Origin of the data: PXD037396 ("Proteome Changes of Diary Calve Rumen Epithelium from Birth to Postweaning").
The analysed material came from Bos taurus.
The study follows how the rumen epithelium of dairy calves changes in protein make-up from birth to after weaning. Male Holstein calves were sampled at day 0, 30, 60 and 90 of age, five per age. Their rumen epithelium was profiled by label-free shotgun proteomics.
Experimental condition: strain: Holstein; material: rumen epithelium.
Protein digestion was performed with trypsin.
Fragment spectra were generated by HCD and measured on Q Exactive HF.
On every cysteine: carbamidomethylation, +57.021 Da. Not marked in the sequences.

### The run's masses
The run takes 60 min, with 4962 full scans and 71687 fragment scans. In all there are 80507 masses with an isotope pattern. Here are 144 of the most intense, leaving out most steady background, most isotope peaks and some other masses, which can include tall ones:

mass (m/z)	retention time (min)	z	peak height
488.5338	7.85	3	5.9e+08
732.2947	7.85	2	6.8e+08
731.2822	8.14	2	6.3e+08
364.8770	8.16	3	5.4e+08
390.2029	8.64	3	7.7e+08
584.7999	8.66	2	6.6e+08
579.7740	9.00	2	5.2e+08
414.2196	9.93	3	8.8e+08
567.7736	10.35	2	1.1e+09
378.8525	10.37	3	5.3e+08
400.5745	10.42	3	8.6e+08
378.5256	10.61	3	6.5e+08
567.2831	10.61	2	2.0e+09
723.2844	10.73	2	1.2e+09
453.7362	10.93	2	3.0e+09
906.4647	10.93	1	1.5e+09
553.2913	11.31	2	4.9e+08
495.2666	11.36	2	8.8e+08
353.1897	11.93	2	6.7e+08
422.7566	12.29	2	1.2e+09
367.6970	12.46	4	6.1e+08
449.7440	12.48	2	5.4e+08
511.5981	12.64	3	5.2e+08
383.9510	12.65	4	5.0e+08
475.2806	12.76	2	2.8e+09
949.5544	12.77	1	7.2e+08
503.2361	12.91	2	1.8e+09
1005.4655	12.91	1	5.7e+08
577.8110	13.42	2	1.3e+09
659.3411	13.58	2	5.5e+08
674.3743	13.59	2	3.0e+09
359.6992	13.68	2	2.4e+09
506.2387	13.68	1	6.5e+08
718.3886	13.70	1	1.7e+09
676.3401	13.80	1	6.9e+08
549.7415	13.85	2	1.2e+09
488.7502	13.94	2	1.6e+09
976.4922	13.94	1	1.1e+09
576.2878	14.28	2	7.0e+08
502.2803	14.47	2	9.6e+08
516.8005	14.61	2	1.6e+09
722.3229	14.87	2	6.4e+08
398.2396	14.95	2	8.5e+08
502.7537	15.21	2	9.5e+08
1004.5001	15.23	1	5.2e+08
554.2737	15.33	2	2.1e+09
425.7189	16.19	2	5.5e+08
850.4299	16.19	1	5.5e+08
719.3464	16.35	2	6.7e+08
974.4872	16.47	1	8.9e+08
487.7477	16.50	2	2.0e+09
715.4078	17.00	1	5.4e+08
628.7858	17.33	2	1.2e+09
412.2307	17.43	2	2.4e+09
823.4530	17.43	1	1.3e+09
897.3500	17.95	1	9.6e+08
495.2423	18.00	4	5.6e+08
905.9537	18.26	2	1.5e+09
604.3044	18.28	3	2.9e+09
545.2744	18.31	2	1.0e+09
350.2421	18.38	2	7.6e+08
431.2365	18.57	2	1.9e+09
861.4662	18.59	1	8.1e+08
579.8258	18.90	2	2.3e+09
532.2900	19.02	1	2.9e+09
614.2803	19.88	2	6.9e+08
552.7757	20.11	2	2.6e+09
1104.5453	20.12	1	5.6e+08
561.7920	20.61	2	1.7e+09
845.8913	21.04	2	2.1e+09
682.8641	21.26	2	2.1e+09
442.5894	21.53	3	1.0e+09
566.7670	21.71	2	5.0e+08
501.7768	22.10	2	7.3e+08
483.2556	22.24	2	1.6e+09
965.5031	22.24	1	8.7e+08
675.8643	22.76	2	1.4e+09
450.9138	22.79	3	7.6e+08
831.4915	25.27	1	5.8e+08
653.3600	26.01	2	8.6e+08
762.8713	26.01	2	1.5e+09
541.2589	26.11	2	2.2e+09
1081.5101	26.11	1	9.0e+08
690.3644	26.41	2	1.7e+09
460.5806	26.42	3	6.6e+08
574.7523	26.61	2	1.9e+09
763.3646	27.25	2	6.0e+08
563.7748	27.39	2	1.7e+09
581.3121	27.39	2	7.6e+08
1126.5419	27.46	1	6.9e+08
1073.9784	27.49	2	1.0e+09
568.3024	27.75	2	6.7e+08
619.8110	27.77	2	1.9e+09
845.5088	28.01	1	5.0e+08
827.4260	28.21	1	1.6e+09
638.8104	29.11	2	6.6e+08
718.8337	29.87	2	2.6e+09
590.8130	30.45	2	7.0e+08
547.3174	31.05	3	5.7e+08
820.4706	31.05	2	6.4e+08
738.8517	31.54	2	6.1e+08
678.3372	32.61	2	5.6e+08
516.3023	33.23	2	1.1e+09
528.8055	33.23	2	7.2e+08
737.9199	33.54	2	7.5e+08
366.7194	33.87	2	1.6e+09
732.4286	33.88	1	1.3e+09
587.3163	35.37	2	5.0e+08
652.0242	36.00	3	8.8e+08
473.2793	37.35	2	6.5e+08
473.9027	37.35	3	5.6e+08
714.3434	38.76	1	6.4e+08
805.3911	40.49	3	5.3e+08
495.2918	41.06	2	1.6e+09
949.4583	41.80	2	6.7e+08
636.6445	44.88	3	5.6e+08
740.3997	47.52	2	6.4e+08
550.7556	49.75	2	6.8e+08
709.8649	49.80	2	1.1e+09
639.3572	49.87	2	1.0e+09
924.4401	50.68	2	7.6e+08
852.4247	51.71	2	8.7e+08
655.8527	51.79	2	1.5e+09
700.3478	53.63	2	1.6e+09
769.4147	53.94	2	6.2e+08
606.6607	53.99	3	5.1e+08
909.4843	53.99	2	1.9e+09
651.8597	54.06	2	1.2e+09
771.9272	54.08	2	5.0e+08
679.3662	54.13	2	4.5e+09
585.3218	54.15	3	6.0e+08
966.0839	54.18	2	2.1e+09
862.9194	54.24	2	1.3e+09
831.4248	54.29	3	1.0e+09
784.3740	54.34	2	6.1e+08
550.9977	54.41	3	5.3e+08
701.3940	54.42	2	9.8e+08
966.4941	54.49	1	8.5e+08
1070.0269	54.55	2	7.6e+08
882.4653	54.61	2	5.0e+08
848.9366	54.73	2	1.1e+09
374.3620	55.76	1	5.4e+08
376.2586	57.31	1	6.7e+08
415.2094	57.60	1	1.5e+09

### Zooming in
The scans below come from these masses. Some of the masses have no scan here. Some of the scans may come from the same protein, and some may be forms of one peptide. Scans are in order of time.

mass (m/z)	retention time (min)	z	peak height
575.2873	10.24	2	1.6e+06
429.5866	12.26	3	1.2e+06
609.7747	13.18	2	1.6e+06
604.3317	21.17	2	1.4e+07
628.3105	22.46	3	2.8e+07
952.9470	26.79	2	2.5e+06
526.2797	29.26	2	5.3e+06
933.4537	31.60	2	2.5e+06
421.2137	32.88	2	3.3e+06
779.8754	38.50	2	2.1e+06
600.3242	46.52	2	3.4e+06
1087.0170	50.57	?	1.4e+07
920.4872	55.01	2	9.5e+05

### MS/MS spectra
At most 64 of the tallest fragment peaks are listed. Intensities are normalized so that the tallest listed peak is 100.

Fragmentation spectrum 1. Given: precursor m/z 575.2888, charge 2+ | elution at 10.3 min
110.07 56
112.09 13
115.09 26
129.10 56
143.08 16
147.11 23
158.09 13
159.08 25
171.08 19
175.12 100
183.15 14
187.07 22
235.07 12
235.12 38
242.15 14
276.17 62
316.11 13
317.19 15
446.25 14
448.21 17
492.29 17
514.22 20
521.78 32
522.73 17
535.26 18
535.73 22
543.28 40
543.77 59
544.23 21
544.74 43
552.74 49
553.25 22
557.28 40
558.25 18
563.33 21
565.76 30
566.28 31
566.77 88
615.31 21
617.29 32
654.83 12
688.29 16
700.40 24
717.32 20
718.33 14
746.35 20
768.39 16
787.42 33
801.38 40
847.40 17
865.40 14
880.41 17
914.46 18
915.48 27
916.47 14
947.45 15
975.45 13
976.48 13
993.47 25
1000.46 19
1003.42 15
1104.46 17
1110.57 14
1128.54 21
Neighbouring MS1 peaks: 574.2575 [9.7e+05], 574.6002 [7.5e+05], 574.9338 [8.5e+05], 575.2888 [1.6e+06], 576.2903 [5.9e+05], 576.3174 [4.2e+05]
Suggested sequence: RLSEEMTQR (confidence 99%)
Source protein: Vacuolar protein-sorting-associated protein 36 (VPS36, A5PK00)
Identified fragments:
110.07 56 n/a
112.09 13 imm(R-NH3)
115.09 26 n/a
129.10 56 n/a
143.08 16 n/a
147.11 23 n/a
158.09 13 y1-NH3
159.08 25 n/a
171.08 19 n/a
175.12 100 y1
183.15 14 n/a
187.07 22 n/a
235.07 12 n/a
235.12 38 b4-NH3 2+
242.15 14 n/a
276.17 62 n/a
316.11 13 n/a
317.19 15 n/a
446.25 14 n/a
448.21 17 n/a
492.29 17 n/a
514.22 20 n/a
521.78 32 n/a
522.73 17 n/a
535.26 18 y4
535.73 22 n/a
543.28 40 n/a
543.77 59 n/a
544.23 21 n/a
544.74 43 n/a
552.74 49 n/a
553.25 22 n/a
557.28 40 n/a
558.25 18 n/a
563.33 21 n/a
565.76 30 n/a
566.28 31 prec-H2O 2+
566.77 88 prec-NH3 2+
615.31 21 b5
617.29 32 n/a
654.83 12 n/a
688.29 16 n/a
700.40 24 n/a
717.32 20 n/a
718.33 14 n/a
746.35 20 b6
768.39 16 n/a
787.42 33 n/a
801.38 40 n/a
847.40 17 b7
865.40 14 n/a
880.41 17 n/a
914.46 18 n/a
915.48 27 n/a
916.47 14 n/a
947.45 15 a8
975.45 13 b8
976.48 13 n/a
993.47 25 y8
1000.46 19 n/a
1003.42 15 n/a
1104.46 17 n/a
1110.57 14 n/a
1128.54 21 n/a

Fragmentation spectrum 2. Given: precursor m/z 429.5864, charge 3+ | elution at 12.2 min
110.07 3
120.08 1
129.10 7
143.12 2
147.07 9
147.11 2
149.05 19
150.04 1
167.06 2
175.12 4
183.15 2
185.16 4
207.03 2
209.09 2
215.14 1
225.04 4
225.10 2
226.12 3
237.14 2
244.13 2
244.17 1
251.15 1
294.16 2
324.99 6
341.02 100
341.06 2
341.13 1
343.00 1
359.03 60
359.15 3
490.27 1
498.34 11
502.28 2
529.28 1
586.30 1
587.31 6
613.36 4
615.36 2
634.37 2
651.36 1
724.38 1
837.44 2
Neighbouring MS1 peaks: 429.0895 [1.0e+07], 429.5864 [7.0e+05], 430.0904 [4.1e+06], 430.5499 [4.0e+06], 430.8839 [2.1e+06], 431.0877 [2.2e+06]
Suggested sequence: IVVHLHPAASNK with an M+1 precursor (confidence 75%)
Source protein: Vacuolar protein-sorting-associated protein 36 (VPS36, A5PK00), if the peptide is right
Identified fragments:
110.07 3 imm(H)
120.08 1 n/a
129.10 7 y1-H2O
143.12 2 n/a
147.07 9 n/a
147.11 2 y1
149.05 19 n/a
150.04 1 n/a
167.06 2 n/a
175.12 4 n/a
183.15 2 n/a
185.16 4 a2
207.03 2 n/a
209.09 2 n/a
215.14 1 n/a
225.04 4 n/a
225.10 2 n/a
226.12 3 n/a
237.14 2 n/a
244.13 2 y2-NH3
244.17 1 n/a
251.15 1 n/a
294.16 2 y6 2+
324.99 6 n/a
341.02 100 n/a
341.06 2 n/a
341.13 1 n/a
343.00 1 n/a
359.03 60 n/a
359.15 3 n/a
490.27 1 y5
498.34 11 n/a
502.28 2 n/a
529.28 1 n/a
586.30 1 n/a
587.31 6 y6
613.36 4 n/a
615.36 2 n/a
634.37 2 n/a
651.36 1 n/a
724.38 1 y7
837.44 2 y8

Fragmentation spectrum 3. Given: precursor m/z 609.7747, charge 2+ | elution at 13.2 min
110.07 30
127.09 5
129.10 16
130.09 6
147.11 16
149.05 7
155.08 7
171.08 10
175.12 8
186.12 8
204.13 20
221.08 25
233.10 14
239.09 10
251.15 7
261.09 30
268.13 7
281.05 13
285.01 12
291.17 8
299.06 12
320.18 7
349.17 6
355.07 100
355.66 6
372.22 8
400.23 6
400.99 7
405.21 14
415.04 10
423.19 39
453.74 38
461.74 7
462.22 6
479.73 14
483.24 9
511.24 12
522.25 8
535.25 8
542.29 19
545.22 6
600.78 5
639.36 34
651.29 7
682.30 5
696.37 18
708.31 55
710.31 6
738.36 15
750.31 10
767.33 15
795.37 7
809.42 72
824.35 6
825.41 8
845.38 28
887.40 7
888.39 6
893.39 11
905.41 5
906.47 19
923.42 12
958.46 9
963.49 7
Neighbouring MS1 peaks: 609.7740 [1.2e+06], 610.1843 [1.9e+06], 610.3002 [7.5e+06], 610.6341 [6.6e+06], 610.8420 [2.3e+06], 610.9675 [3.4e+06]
Suggested sequence: MELHGEGSSSGK (confidence 99%)
Source protein: Small ribosomal subunit protein eS1 (RPS3A, Q56JV9)
Identified fragments:
110.07 30 imm(H)
127.09 5 n/a
129.10 16 y1-H2O
130.09 6 y1-NH3
147.11 16 y1
149.05 7 n/a
155.08 7 n/a
171.08 10 n/a
175.12 8 n/a
186.12 8 y2-H2O
204.13 20 y2
221.08 25 n/a
233.10 14 a2
239.09 10 n/a
251.15 7 n/a
261.09 30 b2
268.13 7 n/a
281.05 13 n/a
285.01 12 n/a
291.17 8 y3
299.06 12 n/a
320.18 7 n/a
349.17 6 n/a
355.07 100 n/a
355.66 6 n/a
372.22 8 n/a
400.23 6 n/a
400.99 7 n/a
405.21 14 n/a
415.04 10 n/a
423.19 39 y9 2+
453.74 38 n/a
461.74 7 n/a
462.22 6 n/a
479.73 14 y10 2+
483.24 9 a4
511.24 12 b4
522.25 8 y6
535.25 8 y11-H2O 2+
542.29 19 n/a
545.22 6 n/a
600.78 5 prec-H2O 2+
639.36 34 n/a
651.29 7 y7
682.30 5 n/a
696.37 18 n/a
708.31 55 y8
710.31 6 n/a
738.36 15 n/a
750.31 10 n/a
767.33 15 n/a
795.37 7 n/a
809.42 72 n/a
824.35 6 n/a
825.41 8 n/a
845.38 28 y9
887.40 7 n/a
888.39 6 n/a
893.39 11 n/a
905.41 5 n/a
906.47 19 n/a
923.42 12 n/a
958.46 9 y10
963.49 7 n/a

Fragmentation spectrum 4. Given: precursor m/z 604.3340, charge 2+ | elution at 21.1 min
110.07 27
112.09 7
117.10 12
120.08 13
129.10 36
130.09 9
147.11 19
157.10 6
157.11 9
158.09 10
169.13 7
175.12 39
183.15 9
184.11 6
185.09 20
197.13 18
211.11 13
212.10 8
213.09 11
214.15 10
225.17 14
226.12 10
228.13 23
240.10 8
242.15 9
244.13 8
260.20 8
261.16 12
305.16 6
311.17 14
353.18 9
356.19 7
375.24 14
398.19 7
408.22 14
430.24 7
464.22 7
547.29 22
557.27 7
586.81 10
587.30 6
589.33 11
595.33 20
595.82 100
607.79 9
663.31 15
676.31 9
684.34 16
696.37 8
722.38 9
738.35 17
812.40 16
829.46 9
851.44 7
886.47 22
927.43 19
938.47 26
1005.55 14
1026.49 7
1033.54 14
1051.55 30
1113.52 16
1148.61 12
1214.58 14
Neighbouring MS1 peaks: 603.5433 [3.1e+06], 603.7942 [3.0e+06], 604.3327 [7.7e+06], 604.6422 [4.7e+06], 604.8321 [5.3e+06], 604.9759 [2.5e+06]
Suggested sequence: RISISASGGGFR (confidence 99%)
Source protein: Keratin, type II cytoskeletal 5 (KRT5, Q5XQN5) (or a close relative)
Identified fragments:
110.07 27 n/a
112.09 7 imm(R-NH3)
117.10 12 n/a
120.08 13 imm(F)
129.10 36 n/a
130.09 9 n/a
147.11 19 n/a
157.10 6 n/a
157.11 9 y1-H2O
158.09 10 y1-NH3
169.13 7 n/a
175.12 39 y1
183.15 9 n/a
184.11 6 n/a
185.09 20 n/a
197.13 18 n/a
211.11 13 n/a
212.10 8 n/a
213.09 11 n/a
214.15 10 n/a
225.17 14 n/a
226.12 10 n/a
228.13 23 n/a
240.10 8 n/a
242.15 9 n/a
244.13 8 n/a
260.20 8 n/a
261.16 12 n/a
305.16 6 y2-NH3
311.17 14 n/a
353.18 9 n/a
356.19 7 n/a
375.24 14 n/a
398.19 7 n/a
408.22 14 n/a
430.24 7 n/a
464.22 7 n/a
547.29 22 n/a
557.27 7 n/a
586.81 10 n/a
587.30 6 n/a
589.33 11 n/a
595.33 20 prec-H2O 2+
595.82 100 prec-NH3 2+
607.79 9 n/a
663.31 15 n/a
676.31 9 n/a
684.34 16 n/a
696.37 8 n/a
722.38 9 n/a
738.35 17 y8
812.40 16 n/a
829.46 9 b9
851.44 7 y9
886.47 22 b10
927.43 19 n/a
938.47 26 y10
1005.55 14 a11
1026.49 7 n/a
1033.54 14 b11
1051.55 30 y11
1113.52 16 n/a
1148.61 12 n/a
1214.58 14 n/a
Further peaks fit a co-eluting peptide: VQQLQTSVDQHGDSLR/3 at m/z 604.31, with b2 228.13, b3 356.19, y3 375.24, y5 547.29, y6 684.34, y7 812.40, y8 927.43, y10 1113.52

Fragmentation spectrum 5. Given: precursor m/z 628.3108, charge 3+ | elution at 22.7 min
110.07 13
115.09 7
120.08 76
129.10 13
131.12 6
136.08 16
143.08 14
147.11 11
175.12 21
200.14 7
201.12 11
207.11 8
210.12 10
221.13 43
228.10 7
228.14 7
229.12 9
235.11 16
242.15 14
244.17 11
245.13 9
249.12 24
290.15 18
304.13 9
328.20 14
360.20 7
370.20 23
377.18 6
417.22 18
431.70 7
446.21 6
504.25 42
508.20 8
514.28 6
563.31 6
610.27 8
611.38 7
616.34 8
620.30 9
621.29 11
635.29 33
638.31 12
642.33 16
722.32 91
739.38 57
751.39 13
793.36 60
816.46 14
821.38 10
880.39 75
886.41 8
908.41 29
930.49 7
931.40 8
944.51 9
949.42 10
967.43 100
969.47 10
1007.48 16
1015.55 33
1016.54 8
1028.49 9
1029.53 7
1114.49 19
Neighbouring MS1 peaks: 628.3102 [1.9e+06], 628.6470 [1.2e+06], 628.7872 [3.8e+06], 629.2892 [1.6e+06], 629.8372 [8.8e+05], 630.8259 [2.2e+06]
Suggested sequence: QHMQLLYTEPGATHTR (confidence 99%)
Source protein: Collagen type XVIII alpha 1 chain (COL18A1, F1N6W9)
Identified fragments:
110.07 13 imm(H)
115.09 7 n/a
120.08 76 n/a
129.10 13 n/a
131.12 6 n/a
136.08 16 imm(Y)
143.08 14 n/a
147.11 11 n/a
175.12 21 y1
200.14 7 n/a
201.12 11 n/a
207.11 8 y3 2+
210.12 10 n/a
221.13 43 n/a
228.10 7 n/a
228.14 7 n/a
229.12 9 n/a
235.11 16 n/a
242.15 14 n/a
244.17 11 n/a
245.13 9 n/a
249.12 24 y4-NH3 2+
290.15 18 n/a
304.13 9 n/a
328.20 14 n/a
360.20 7 n/a
370.20 23 y7 2+
377.18 6 n/a
417.22 18 n/a
431.70 7 n/a
446.21 6 n/a
504.25 42 n/a
508.20 8 b4-NH3
514.28 6 y4
563.31 6 n/a
610.27 8 n/a
611.38 7 n/a
616.34 8 n/a
620.30 9 b5-H2O
621.29 11 b5-NH3
635.29 33 n/a
638.31 12 b5
642.33 16 y6
722.32 91 n/a
739.38 57 y7
751.39 13 b6
793.36 60 n/a
816.46 14 n/a
821.38 10 n/a
880.39 75 n/a
886.41 8 n/a
908.41 29 n/a
930.49 7 n/a
931.40 8 n/a
944.51 9 n/a
949.42 10 n/a
967.43 100 n/a
969.47 10 y9
1007.48 16 n/a
1015.55 33 n/a
1016.54 8 n/a
1028.49 9 n/a
1029.53 7 n/a
1114.49 19 n/a
Further peaks fit a co-eluting peptide: AAFSSASMSGGAGR/2 at m/z 628.79, with b2 143.08, b3 290.15, y4 360.20, b4 377.18, y5 417.22, y6 504.25, y7 635.29, y8 722.32, y9 793.36, y10 880.39, y11 967.43, y12 1114.49

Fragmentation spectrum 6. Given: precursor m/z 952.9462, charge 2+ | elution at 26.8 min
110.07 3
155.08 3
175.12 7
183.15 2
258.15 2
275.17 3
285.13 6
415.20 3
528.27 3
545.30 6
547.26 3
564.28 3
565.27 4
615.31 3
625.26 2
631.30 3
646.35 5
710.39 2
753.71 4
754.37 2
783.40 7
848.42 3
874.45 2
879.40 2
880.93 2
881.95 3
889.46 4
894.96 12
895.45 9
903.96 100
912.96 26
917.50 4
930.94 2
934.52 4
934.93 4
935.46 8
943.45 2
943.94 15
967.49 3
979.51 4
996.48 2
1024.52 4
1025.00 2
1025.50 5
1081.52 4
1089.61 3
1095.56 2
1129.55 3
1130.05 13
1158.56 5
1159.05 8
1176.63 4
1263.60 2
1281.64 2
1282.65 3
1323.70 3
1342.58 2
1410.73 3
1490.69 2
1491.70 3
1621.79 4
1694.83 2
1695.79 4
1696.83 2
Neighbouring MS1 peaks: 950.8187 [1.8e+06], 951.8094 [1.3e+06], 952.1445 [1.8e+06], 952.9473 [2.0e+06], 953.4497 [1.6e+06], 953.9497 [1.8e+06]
Suggested sequence: SGGGRS[+79.9663]FSTASAITPSVSR (confidence 85%); or S[+79.9663]GGGRSFSTASAITPSVSR (confidence 10%)
Positional isomers that this scan does not fully resolve.
Source protein: Keratin, type II cytoskeletal 5 (KRT5, Q5XQN5) (or a close relative)
Identified fragments for the leading candidate:
110.07 3 n/a
155.08 3 n/a
175.12 7 y1
183.15 2 n/a
258.15 2 n/a
275.17 3 n/a
285.13 6 n/a
415.20 3 b5
528.27 3 y5-NH3
545.30 6 y5
547.26 3 n/a
564.28 3 n/a
565.27 4 n/a
615.31 3 n/a
625.26 2 n/a
631.30 3 b7-H3PO4
646.35 5 y6
710.39 2 n/a
753.71 4 n/a
754.37 2 n/a
783.40 7 n/a
848.42 3 n/a
874.45 2 n/a
879.40 2 n/a
880.93 2 y17 2+
881.95 3 n/a
889.46 4 n/a
894.96 12 n/a
895.45 9 n/a
903.96 100 prec-H3PO4 2+
912.96 26 n/a
917.50 4 y9
930.94 2 n/a
934.52 4 n/a
934.93 4 n/a
935.46 8 n/a
943.45 2 n/a
943.94 15 prec-H2O 2+
967.49 3 n/a
979.51 4 n/a
996.48 2 n/a
1024.52 4 n/a
1025.00 2 n/a
1025.50 5 n/a
1081.52 4 n/a
1089.61 3 y11
1095.56 2 n/a
1129.55 3 n/a
1130.05 13 n/a
1158.56 5 n/a
1159.05 8 n/a
1176.63 4 y12
1263.60 2 n/a
1281.64 2 n/a
1282.65 3 n/a
1323.70 3 y13
1342.58 2 b14-H2O
1410.73 3 n/a
1490.69 2 y14
1491.70 3 y14 iso1
1621.79 4 n/a
1694.83 2 n/a
1695.79 4 n/a
1696.83 2 n/a

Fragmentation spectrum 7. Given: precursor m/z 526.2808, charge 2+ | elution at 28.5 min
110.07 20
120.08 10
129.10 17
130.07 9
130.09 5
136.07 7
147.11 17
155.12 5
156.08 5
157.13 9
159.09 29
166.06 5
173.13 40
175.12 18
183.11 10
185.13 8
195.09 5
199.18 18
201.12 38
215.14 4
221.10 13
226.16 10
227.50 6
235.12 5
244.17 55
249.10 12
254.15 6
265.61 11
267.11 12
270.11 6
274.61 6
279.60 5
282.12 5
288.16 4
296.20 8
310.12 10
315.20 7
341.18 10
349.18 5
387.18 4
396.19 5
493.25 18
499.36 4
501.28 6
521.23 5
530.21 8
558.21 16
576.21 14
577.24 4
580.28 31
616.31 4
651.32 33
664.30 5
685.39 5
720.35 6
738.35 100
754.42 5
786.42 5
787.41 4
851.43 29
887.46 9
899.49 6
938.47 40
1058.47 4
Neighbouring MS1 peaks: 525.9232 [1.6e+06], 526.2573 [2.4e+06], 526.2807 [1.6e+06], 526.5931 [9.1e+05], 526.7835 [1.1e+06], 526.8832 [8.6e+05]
Compared with scan 4, the neutral mass is about 156.11 Da lighter. The peaks in common include scan 4's y1, y8, y9 and y10.
Suggested sequence: ISISASGGGFR (confidence 99%)
Source protein: Keratin, type II cytoskeletal 5 (KRT5, Q5XQN5) (or a close relative)
Identified fragments:
110.07 20 n/a
120.08 10 imm(F)
129.10 17 n/a
130.07 9 n/a
130.09 5 n/a
136.07 7 n/a
147.11 17 n/a
155.12 5 n/a
156.08 5 n/a
157.13 9 n/a
159.09 29 n/a
166.06 5 n/a
173.13 40 a2
175.12 18 y1
183.11 10 b2-H2O
185.13 8 n/a
195.09 5 n/a
199.18 18 n/a
201.12 38 b2
215.14 4 n/a
221.10 13 n/a
226.16 10 n/a
227.50 6 n/a
235.12 5 n/a
244.17 55 n/a
249.10 12 n/a
254.15 6 n/a
265.61 11 n/a
267.11 12 n/a
270.11 6 n/a
274.61 6 n/a
279.60 5 n/a
282.12 5 n/a
288.16 4 internal-SIS
296.20 8 b3-H2O
310.12 10 n/a
315.20 7 n/a
341.18 10 n/a
349.18 5 n/a
387.18 4 n/a
396.19 5 n/a
493.25 18 y5
499.36 4 n/a
501.28 6 n/a
521.23 5 n/a
530.21 8 n/a
558.21 16 n/a
576.21 14 n/a
577.24 4 n/a
580.28 31 y6
616.31 4 n/a
651.32 33 y7
664.30 5 n/a
685.39 5 n/a
720.35 6 y8-H2O
738.35 100 y8
754.42 5 n/a
786.42 5 n/a
787.41 4 n/a
851.43 29 y9
887.46 9 n/a
899.49 6 n/a
938.47 40 y10
1058.47 4 n/a

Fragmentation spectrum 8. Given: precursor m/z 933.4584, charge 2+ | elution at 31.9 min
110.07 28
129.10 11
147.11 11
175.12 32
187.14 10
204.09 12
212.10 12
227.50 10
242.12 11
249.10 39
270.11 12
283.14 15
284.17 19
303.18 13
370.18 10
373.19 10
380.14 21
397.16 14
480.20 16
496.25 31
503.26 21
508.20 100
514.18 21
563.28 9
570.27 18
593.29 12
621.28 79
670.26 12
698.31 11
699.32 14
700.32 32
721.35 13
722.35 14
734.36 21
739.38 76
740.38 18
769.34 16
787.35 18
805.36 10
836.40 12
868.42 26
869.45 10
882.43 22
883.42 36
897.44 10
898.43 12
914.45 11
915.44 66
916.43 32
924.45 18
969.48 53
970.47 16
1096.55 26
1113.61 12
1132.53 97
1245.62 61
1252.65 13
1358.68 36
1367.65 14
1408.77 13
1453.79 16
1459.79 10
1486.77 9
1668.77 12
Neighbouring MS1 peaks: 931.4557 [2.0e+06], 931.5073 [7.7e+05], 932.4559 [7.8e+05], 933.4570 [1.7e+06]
Against scan 5, this peptide measures about 17.01 Da lighter. Shared peaks include that scan's y1, y7 and y9.
Suggested sequence: [-17.0265]-QHMQLLYTEPGATHTR (confidence 99%)
Source protein: Collagen type XVIII alpha 1 chain (COL18A1, F1N6W9)
Identified fragments:
110.07 28 imm(H)
129.10 11 n/a
147.11 11 n/a
175.12 32 y1
187.14 10 n/a
204.09 12 n/a
212.10 12 n/a
227.50 10 n/a
242.12 11 n/a
249.10 39 b2
270.11 12 n/a
283.14 15 n/a
284.17 19 n/a
303.18 13 n/a
370.18 10 n/a
373.19 10 internal-MQL
380.14 21 b3
397.16 14 internal-HMQ
480.20 16 a4
496.25 31 n/a
503.26 21 n/a
508.20 100 b4
514.18 21 n/a
563.28 9 n/a
570.27 18 n/a
593.29 12 a5
621.28 79 b5
670.26 12 n/a
698.31 11 n/a
699.32 14 n/a
700.32 32 n/a
721.35 13 n/a
722.35 14 y7-NH3
734.36 21 b6
739.38 76 y7
740.38 18 n/a
769.34 16 n/a
787.35 18 b14-NH3 2+
805.36 10 n/a
836.40 12 n/a
868.42 26 y8
869.45 10 n/a
882.43 22 n/a
883.42 36 n/a
897.44 10 b7
898.43 12 n/a
914.45 11 n/a
915.44 66 n/a
916.43 32 n/a
924.45 18 prec-H2O 2+
969.48 53 y9
970.47 16 n/a
1096.55 26 n/a
1113.61 12 n/a
1132.53 97 y10
1245.62 61 y11
1252.65 13 n/a
1358.68 36 y12
1367.65 14 n/a
1408.77 13 n/a
1453.79 16 n/a
1459.79 10 n/a
1486.77 9 y13
1668.77 12 n/a

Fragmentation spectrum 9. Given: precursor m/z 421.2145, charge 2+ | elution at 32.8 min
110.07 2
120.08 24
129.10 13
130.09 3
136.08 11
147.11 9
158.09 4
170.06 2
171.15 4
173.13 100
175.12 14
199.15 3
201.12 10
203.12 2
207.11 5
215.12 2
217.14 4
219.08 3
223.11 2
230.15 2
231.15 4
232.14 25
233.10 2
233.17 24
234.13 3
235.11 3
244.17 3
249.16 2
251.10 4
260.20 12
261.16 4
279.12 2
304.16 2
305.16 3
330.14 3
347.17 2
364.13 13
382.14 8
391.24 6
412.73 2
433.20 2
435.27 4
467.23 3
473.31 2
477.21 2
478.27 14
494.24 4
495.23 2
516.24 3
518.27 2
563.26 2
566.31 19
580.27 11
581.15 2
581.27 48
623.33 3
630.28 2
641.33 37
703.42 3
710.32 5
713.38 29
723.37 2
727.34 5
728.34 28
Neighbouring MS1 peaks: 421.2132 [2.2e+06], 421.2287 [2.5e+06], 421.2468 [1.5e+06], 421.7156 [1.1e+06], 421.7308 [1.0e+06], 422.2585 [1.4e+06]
Suggested sequence: IFSFDGR (confidence 98%)
Source protein: Collagen type XVIII alpha 1 chain (COL18A1, F1N6W9)
Identified fragments:
110.07 2 n/a
120.08 24 imm(F)
129.10 13 n/a
130.09 3 n/a
136.08 11 n/a
147.11 9 n/a
158.09 4 y1-NH3
170.06 2 n/a
171.15 4 n/a
173.13 100 n/a
175.12 14 y1
199.15 3 n/a
201.12 10 n/a
203.12 2 n/a
207.11 5 n/a
215.12 2 y2-NH3
217.14 4 n/a
219.08 3 n/a
223.11 2 n/a
230.15 2 n/a
231.15 4 n/a
232.14 25 y2
233.10 2 n/a
233.17 24 a2
234.13 3 n/a
235.11 3 n/a
244.17 3 n/a
249.16 2 n/a
251.10 4 n/a
260.20 12 n/a
261.16 4 b2
279.12 2 n/a
304.16 2 n/a
305.16 3 n/a
330.14 3 y3-NH3
347.17 2 y3
364.13 13 n/a
382.14 8 n/a
391.24 6 n/a
412.73 2 n/a
433.20 2 n/a
435.27 4 n/a
467.23 3 n/a
473.31 2 n/a
477.21 2 y4-NH3
478.27 14 n/a
494.24 4 y4
495.23 2 n/a
516.24 3 n/a
518.27 2 n/a
563.26 2 y5-H2O
566.31 19 n/a
580.27 11 n/a
581.15 2 n/a
581.27 48 y5
623.33 3 n/a
630.28 2 n/a
641.33 37 n/a
703.42 3 n/a
710.32 5 y6-H2O
713.38 29 n/a
723.37 2 n/a
727.34 5 n/a
728.34 28 y6

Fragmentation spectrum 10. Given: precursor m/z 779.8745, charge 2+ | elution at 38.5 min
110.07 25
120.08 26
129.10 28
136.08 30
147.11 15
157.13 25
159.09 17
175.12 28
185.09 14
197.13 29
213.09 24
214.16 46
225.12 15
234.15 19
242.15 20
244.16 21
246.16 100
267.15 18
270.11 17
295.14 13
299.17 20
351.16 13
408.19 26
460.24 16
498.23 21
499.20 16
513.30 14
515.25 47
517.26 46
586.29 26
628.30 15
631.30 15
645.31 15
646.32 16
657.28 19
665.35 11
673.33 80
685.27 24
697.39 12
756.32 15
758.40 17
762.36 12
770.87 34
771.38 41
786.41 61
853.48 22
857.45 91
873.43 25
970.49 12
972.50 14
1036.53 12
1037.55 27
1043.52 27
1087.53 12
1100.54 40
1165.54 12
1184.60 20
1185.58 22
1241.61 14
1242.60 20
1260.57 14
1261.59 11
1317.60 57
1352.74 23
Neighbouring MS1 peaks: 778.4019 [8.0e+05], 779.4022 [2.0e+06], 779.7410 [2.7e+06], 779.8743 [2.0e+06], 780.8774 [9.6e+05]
Suggested sequence: QLGCGWAISAPGDAR (confidence 99%)
Source protein: Scavenger receptor cysteine-rich domain-containing protein DMBT1 (DMBT1, A0A3Q1MI76)
Identified fragments:
110.07 25 n/a
120.08 26 n/a
129.10 28 n/a
136.08 30 n/a
147.11 15 n/a
157.13 25 n/a
159.09 17 imm(W)
175.12 28 y1
185.09 14 n/a
197.13 29 n/a
213.09 24 n/a
214.16 46 a2
225.12 15 b2-NH3
234.15 19 n/a
242.15 20 b2
244.16 21 n/a
246.16 100 y2
267.15 18 n/a
270.11 17 internal-PGD
295.14 13 n/a
299.17 20 b3
351.16 13 n/a
408.19 26 n/a
460.24 16 n/a
498.23 21 y5-NH3
499.20 16 b5-NH3
513.30 14 n/a
515.25 47 y5
517.26 46 n/a
586.29 26 y6
628.30 15 n/a
631.30 15 n/a
645.31 15 n/a
646.32 16 n/a
657.28 19 n/a
665.35 11 n/a
673.33 80 y7
685.27 24 b6-NH3
697.39 12 n/a
756.32 15 b7-NH3
758.40 17 n/a
762.36 12 n/a
770.87 34 prec-H2O 2+
771.38 41 n/a
786.41 61 y8
853.48 22 n/a
857.45 91 y9
873.43 25 n/a
970.49 12 n/a
972.50 14 n/a
1036.53 12 n/a
1037.55 27 n/a
1043.52 27 y10
1087.53 12 n/a
1100.54 40 y11
1165.54 12 n/a
1184.60 20 n/a
1185.58 22 n/a
1241.61 14 n/a
1242.60 20 n/a
1260.57 14 y12
1261.59 11 n/a
1317.60 57 y13
1352.74 23 n/a

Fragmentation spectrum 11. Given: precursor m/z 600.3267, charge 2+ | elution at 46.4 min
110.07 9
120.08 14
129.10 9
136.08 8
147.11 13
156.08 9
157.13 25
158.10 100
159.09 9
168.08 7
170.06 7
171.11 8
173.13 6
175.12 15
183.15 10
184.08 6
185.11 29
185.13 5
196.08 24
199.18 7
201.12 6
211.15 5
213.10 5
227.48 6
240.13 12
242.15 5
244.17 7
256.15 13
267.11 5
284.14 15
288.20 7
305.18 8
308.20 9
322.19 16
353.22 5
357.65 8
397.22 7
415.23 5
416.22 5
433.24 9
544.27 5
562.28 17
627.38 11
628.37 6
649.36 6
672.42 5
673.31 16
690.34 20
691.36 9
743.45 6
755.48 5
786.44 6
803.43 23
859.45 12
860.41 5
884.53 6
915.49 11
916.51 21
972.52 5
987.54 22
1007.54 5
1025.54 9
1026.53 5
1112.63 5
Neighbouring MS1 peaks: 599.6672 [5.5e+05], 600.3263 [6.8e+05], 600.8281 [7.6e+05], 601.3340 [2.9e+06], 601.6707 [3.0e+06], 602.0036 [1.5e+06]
Suggested sequence: [+26.0157]-WALLQEQGTK (confidence 75%)
Source protein: Keratin, type II cytoskeletal 5 (KRT5, Q5XQN5) (or a close relative), if the peptide is right
Identified fragments:
110.07 9 n/a
120.08 14 n/a
129.10 9 y1-H2O
136.08 8 n/a
147.11 13 y1
156.08 9 n/a
157.13 25 n/a
158.10 100 n/a
159.09 9 imm(W)
168.08 7 n/a
170.06 7 n/a
171.11 8 n/a
173.13 6 n/a
175.12 15 n/a
183.15 10 n/a
184.08 6 n/a
185.11 29 a1
185.13 5 n/a
196.08 24 n/a
199.18 7 n/a
201.12 6 n/a
211.15 5 n/a
213.10 5 b1
227.48 6 n/a
240.13 12 n/a
242.15 5 n/a
244.17 7 n/a
256.15 13 a2
267.11 5 n/a
284.14 15 b2
288.20 7 n/a
305.18 8 y3
308.20 9 n/a
322.19 16 n/a
353.22 5 n/a
357.65 8 n/a
397.22 7 b3
415.23 5 y4-H2O
416.22 5 y4-NH3
433.24 9 y4
544.27 5 y5-H2O
562.28 17 y5
627.38 11 n/a
628.37 6 n/a
649.36 6 n/a
672.42 5 n/a
673.31 16 y6-NH3
690.34 20 y6
691.36 9 n/a
743.45 6 n/a
755.48 5 n/a
786.44 6 n/a
803.43 23 y7
859.45 12 n/a
860.41 5 n/a
884.53 6 n/a
915.49 11 n/a
916.51 21 y8
972.52 5 n/a
987.54 22 y9
1007.54 5 n/a
1025.54 9 n/a
1026.53 5 n/a
1112.63 5 n/a

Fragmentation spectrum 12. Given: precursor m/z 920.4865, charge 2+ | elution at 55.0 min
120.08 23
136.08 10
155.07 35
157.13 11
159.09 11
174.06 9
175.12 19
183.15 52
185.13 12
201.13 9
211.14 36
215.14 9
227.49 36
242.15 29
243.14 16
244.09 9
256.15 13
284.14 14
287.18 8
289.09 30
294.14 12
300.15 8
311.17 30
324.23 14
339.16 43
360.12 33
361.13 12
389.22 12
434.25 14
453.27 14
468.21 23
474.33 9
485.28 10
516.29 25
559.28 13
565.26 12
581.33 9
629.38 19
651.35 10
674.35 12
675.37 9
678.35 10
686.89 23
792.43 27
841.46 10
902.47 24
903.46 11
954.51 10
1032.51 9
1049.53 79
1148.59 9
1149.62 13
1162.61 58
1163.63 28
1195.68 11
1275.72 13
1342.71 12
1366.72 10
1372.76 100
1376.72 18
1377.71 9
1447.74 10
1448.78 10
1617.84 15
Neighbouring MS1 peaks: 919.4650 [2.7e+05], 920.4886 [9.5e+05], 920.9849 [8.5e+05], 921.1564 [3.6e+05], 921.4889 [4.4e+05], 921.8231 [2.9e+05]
Suggested sequence: [-17.0265]-QNLEPLLEQYINNLR (confidence 99%)
Source protein: Keratin, type II cytoskeletal 5 (KRT5, Q5XQN5) (or a close relative)
Identified fragments:
120.08 23 n/a
136.08 10 imm(Y)
155.07 35 n/a
157.13 11 n/a
159.09 11 n/a
174.06 9 n/a
175.12 19 y1
183.15 52 internal-PL-CO
185.13 12 n/a
201.13 9 n/a
211.14 36 internal-PL
215.14 9 internal-LE-CO
227.49 36 n/a
242.15 29 n/a
243.14 16 internal-LE
244.09 9 n/a
256.15 13 n/a
284.14 14 n/a
287.18 8 n/a
289.09 30 n/a
294.14 12 n/a
300.15 8 n/a
311.17 30 a3
324.23 14 internal-PLL
339.16 43 b3
360.12 33 n/a
361.13 12 n/a
389.22 12 n/a
434.25 14 n/a
453.27 14 internal-LEPL
468.21 23 b4
474.33 9 n/a
485.28 10 n/a
516.29 25 y4
559.28 13 n/a
565.26 12 b5
581.33 9 internal-PLLEQ
629.38 19 y5
651.35 10 n/a
674.35 12 n/a
675.37 9 n/a
678.35 10 b6
686.89 23 y11 2+
792.43 27 y6
841.46 10 n/a
902.47 24 b8-H2O
903.46 11 b8-NH3
954.51 10 n/a
1032.51 9 y8-NH3
1049.53 79 y8
1148.59 9 n/a
1149.62 13 n/a
1162.61 58 y9
1163.63 28 n/a
1195.68 11 n/a
1275.72 13 y10
1342.71 12 n/a
1366.72 10 n/a
1372.76 100 y11
1376.72 18 n/a
1377.71 9 n/a
1447.74 10 n/a
1448.78 10 n/a
1617.84 15 n/a

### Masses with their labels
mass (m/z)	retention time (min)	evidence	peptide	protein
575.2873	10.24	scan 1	RLSEEMTQR	VPS36
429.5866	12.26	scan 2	IVVHLHPAASNK with an M+1 precursor (uncertain)	VPS36, if the peptide is right
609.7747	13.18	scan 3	MELHGEGSSSGK	RPS3A
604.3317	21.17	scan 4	RISISASGGGFR	KRT5 (or a close relative)
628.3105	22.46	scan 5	QHMQLLYTEPGATHTR	COL18A1
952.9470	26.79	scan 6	SGGGRS[+79.9663]FSTASAITPSVSR (site uncertain)	KRT5 (or a close relative)
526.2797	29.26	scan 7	ISISASGGGFR	KRT5 (or a close relative)
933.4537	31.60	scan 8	[-17.0265]-QHMQLLYTEPGATHTR	COL18A1
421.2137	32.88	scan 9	IFSFDGR	COL18A1
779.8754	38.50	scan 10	QLGCGWAISAPGDAR	DMBT1
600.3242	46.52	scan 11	[+26.0157]-WALLQEQGTK (uncertain)	KRT5 (or a close relative), if the peptide is right
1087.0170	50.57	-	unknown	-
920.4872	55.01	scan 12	[-17.0265]-QNLEPLLEQYINNLR	KRT5 (or a close relative)

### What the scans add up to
- Scans 4, 6, 7 and 12: 4 peptides of Keratin, type II cytoskeletal 5 (KRT5, Q5XQN5). These scans cover residues 11-29, 73-84 and 214-228 of its 601 residues. Scan 11 may belong here too.
- Scans 5, 8 and 9: 2 peptides of Collagen type XVIII alpha 1 chain (COL18A1, F1N6W9). These scans cover residues 566-581 and 1677-1683 of its 1761 residues.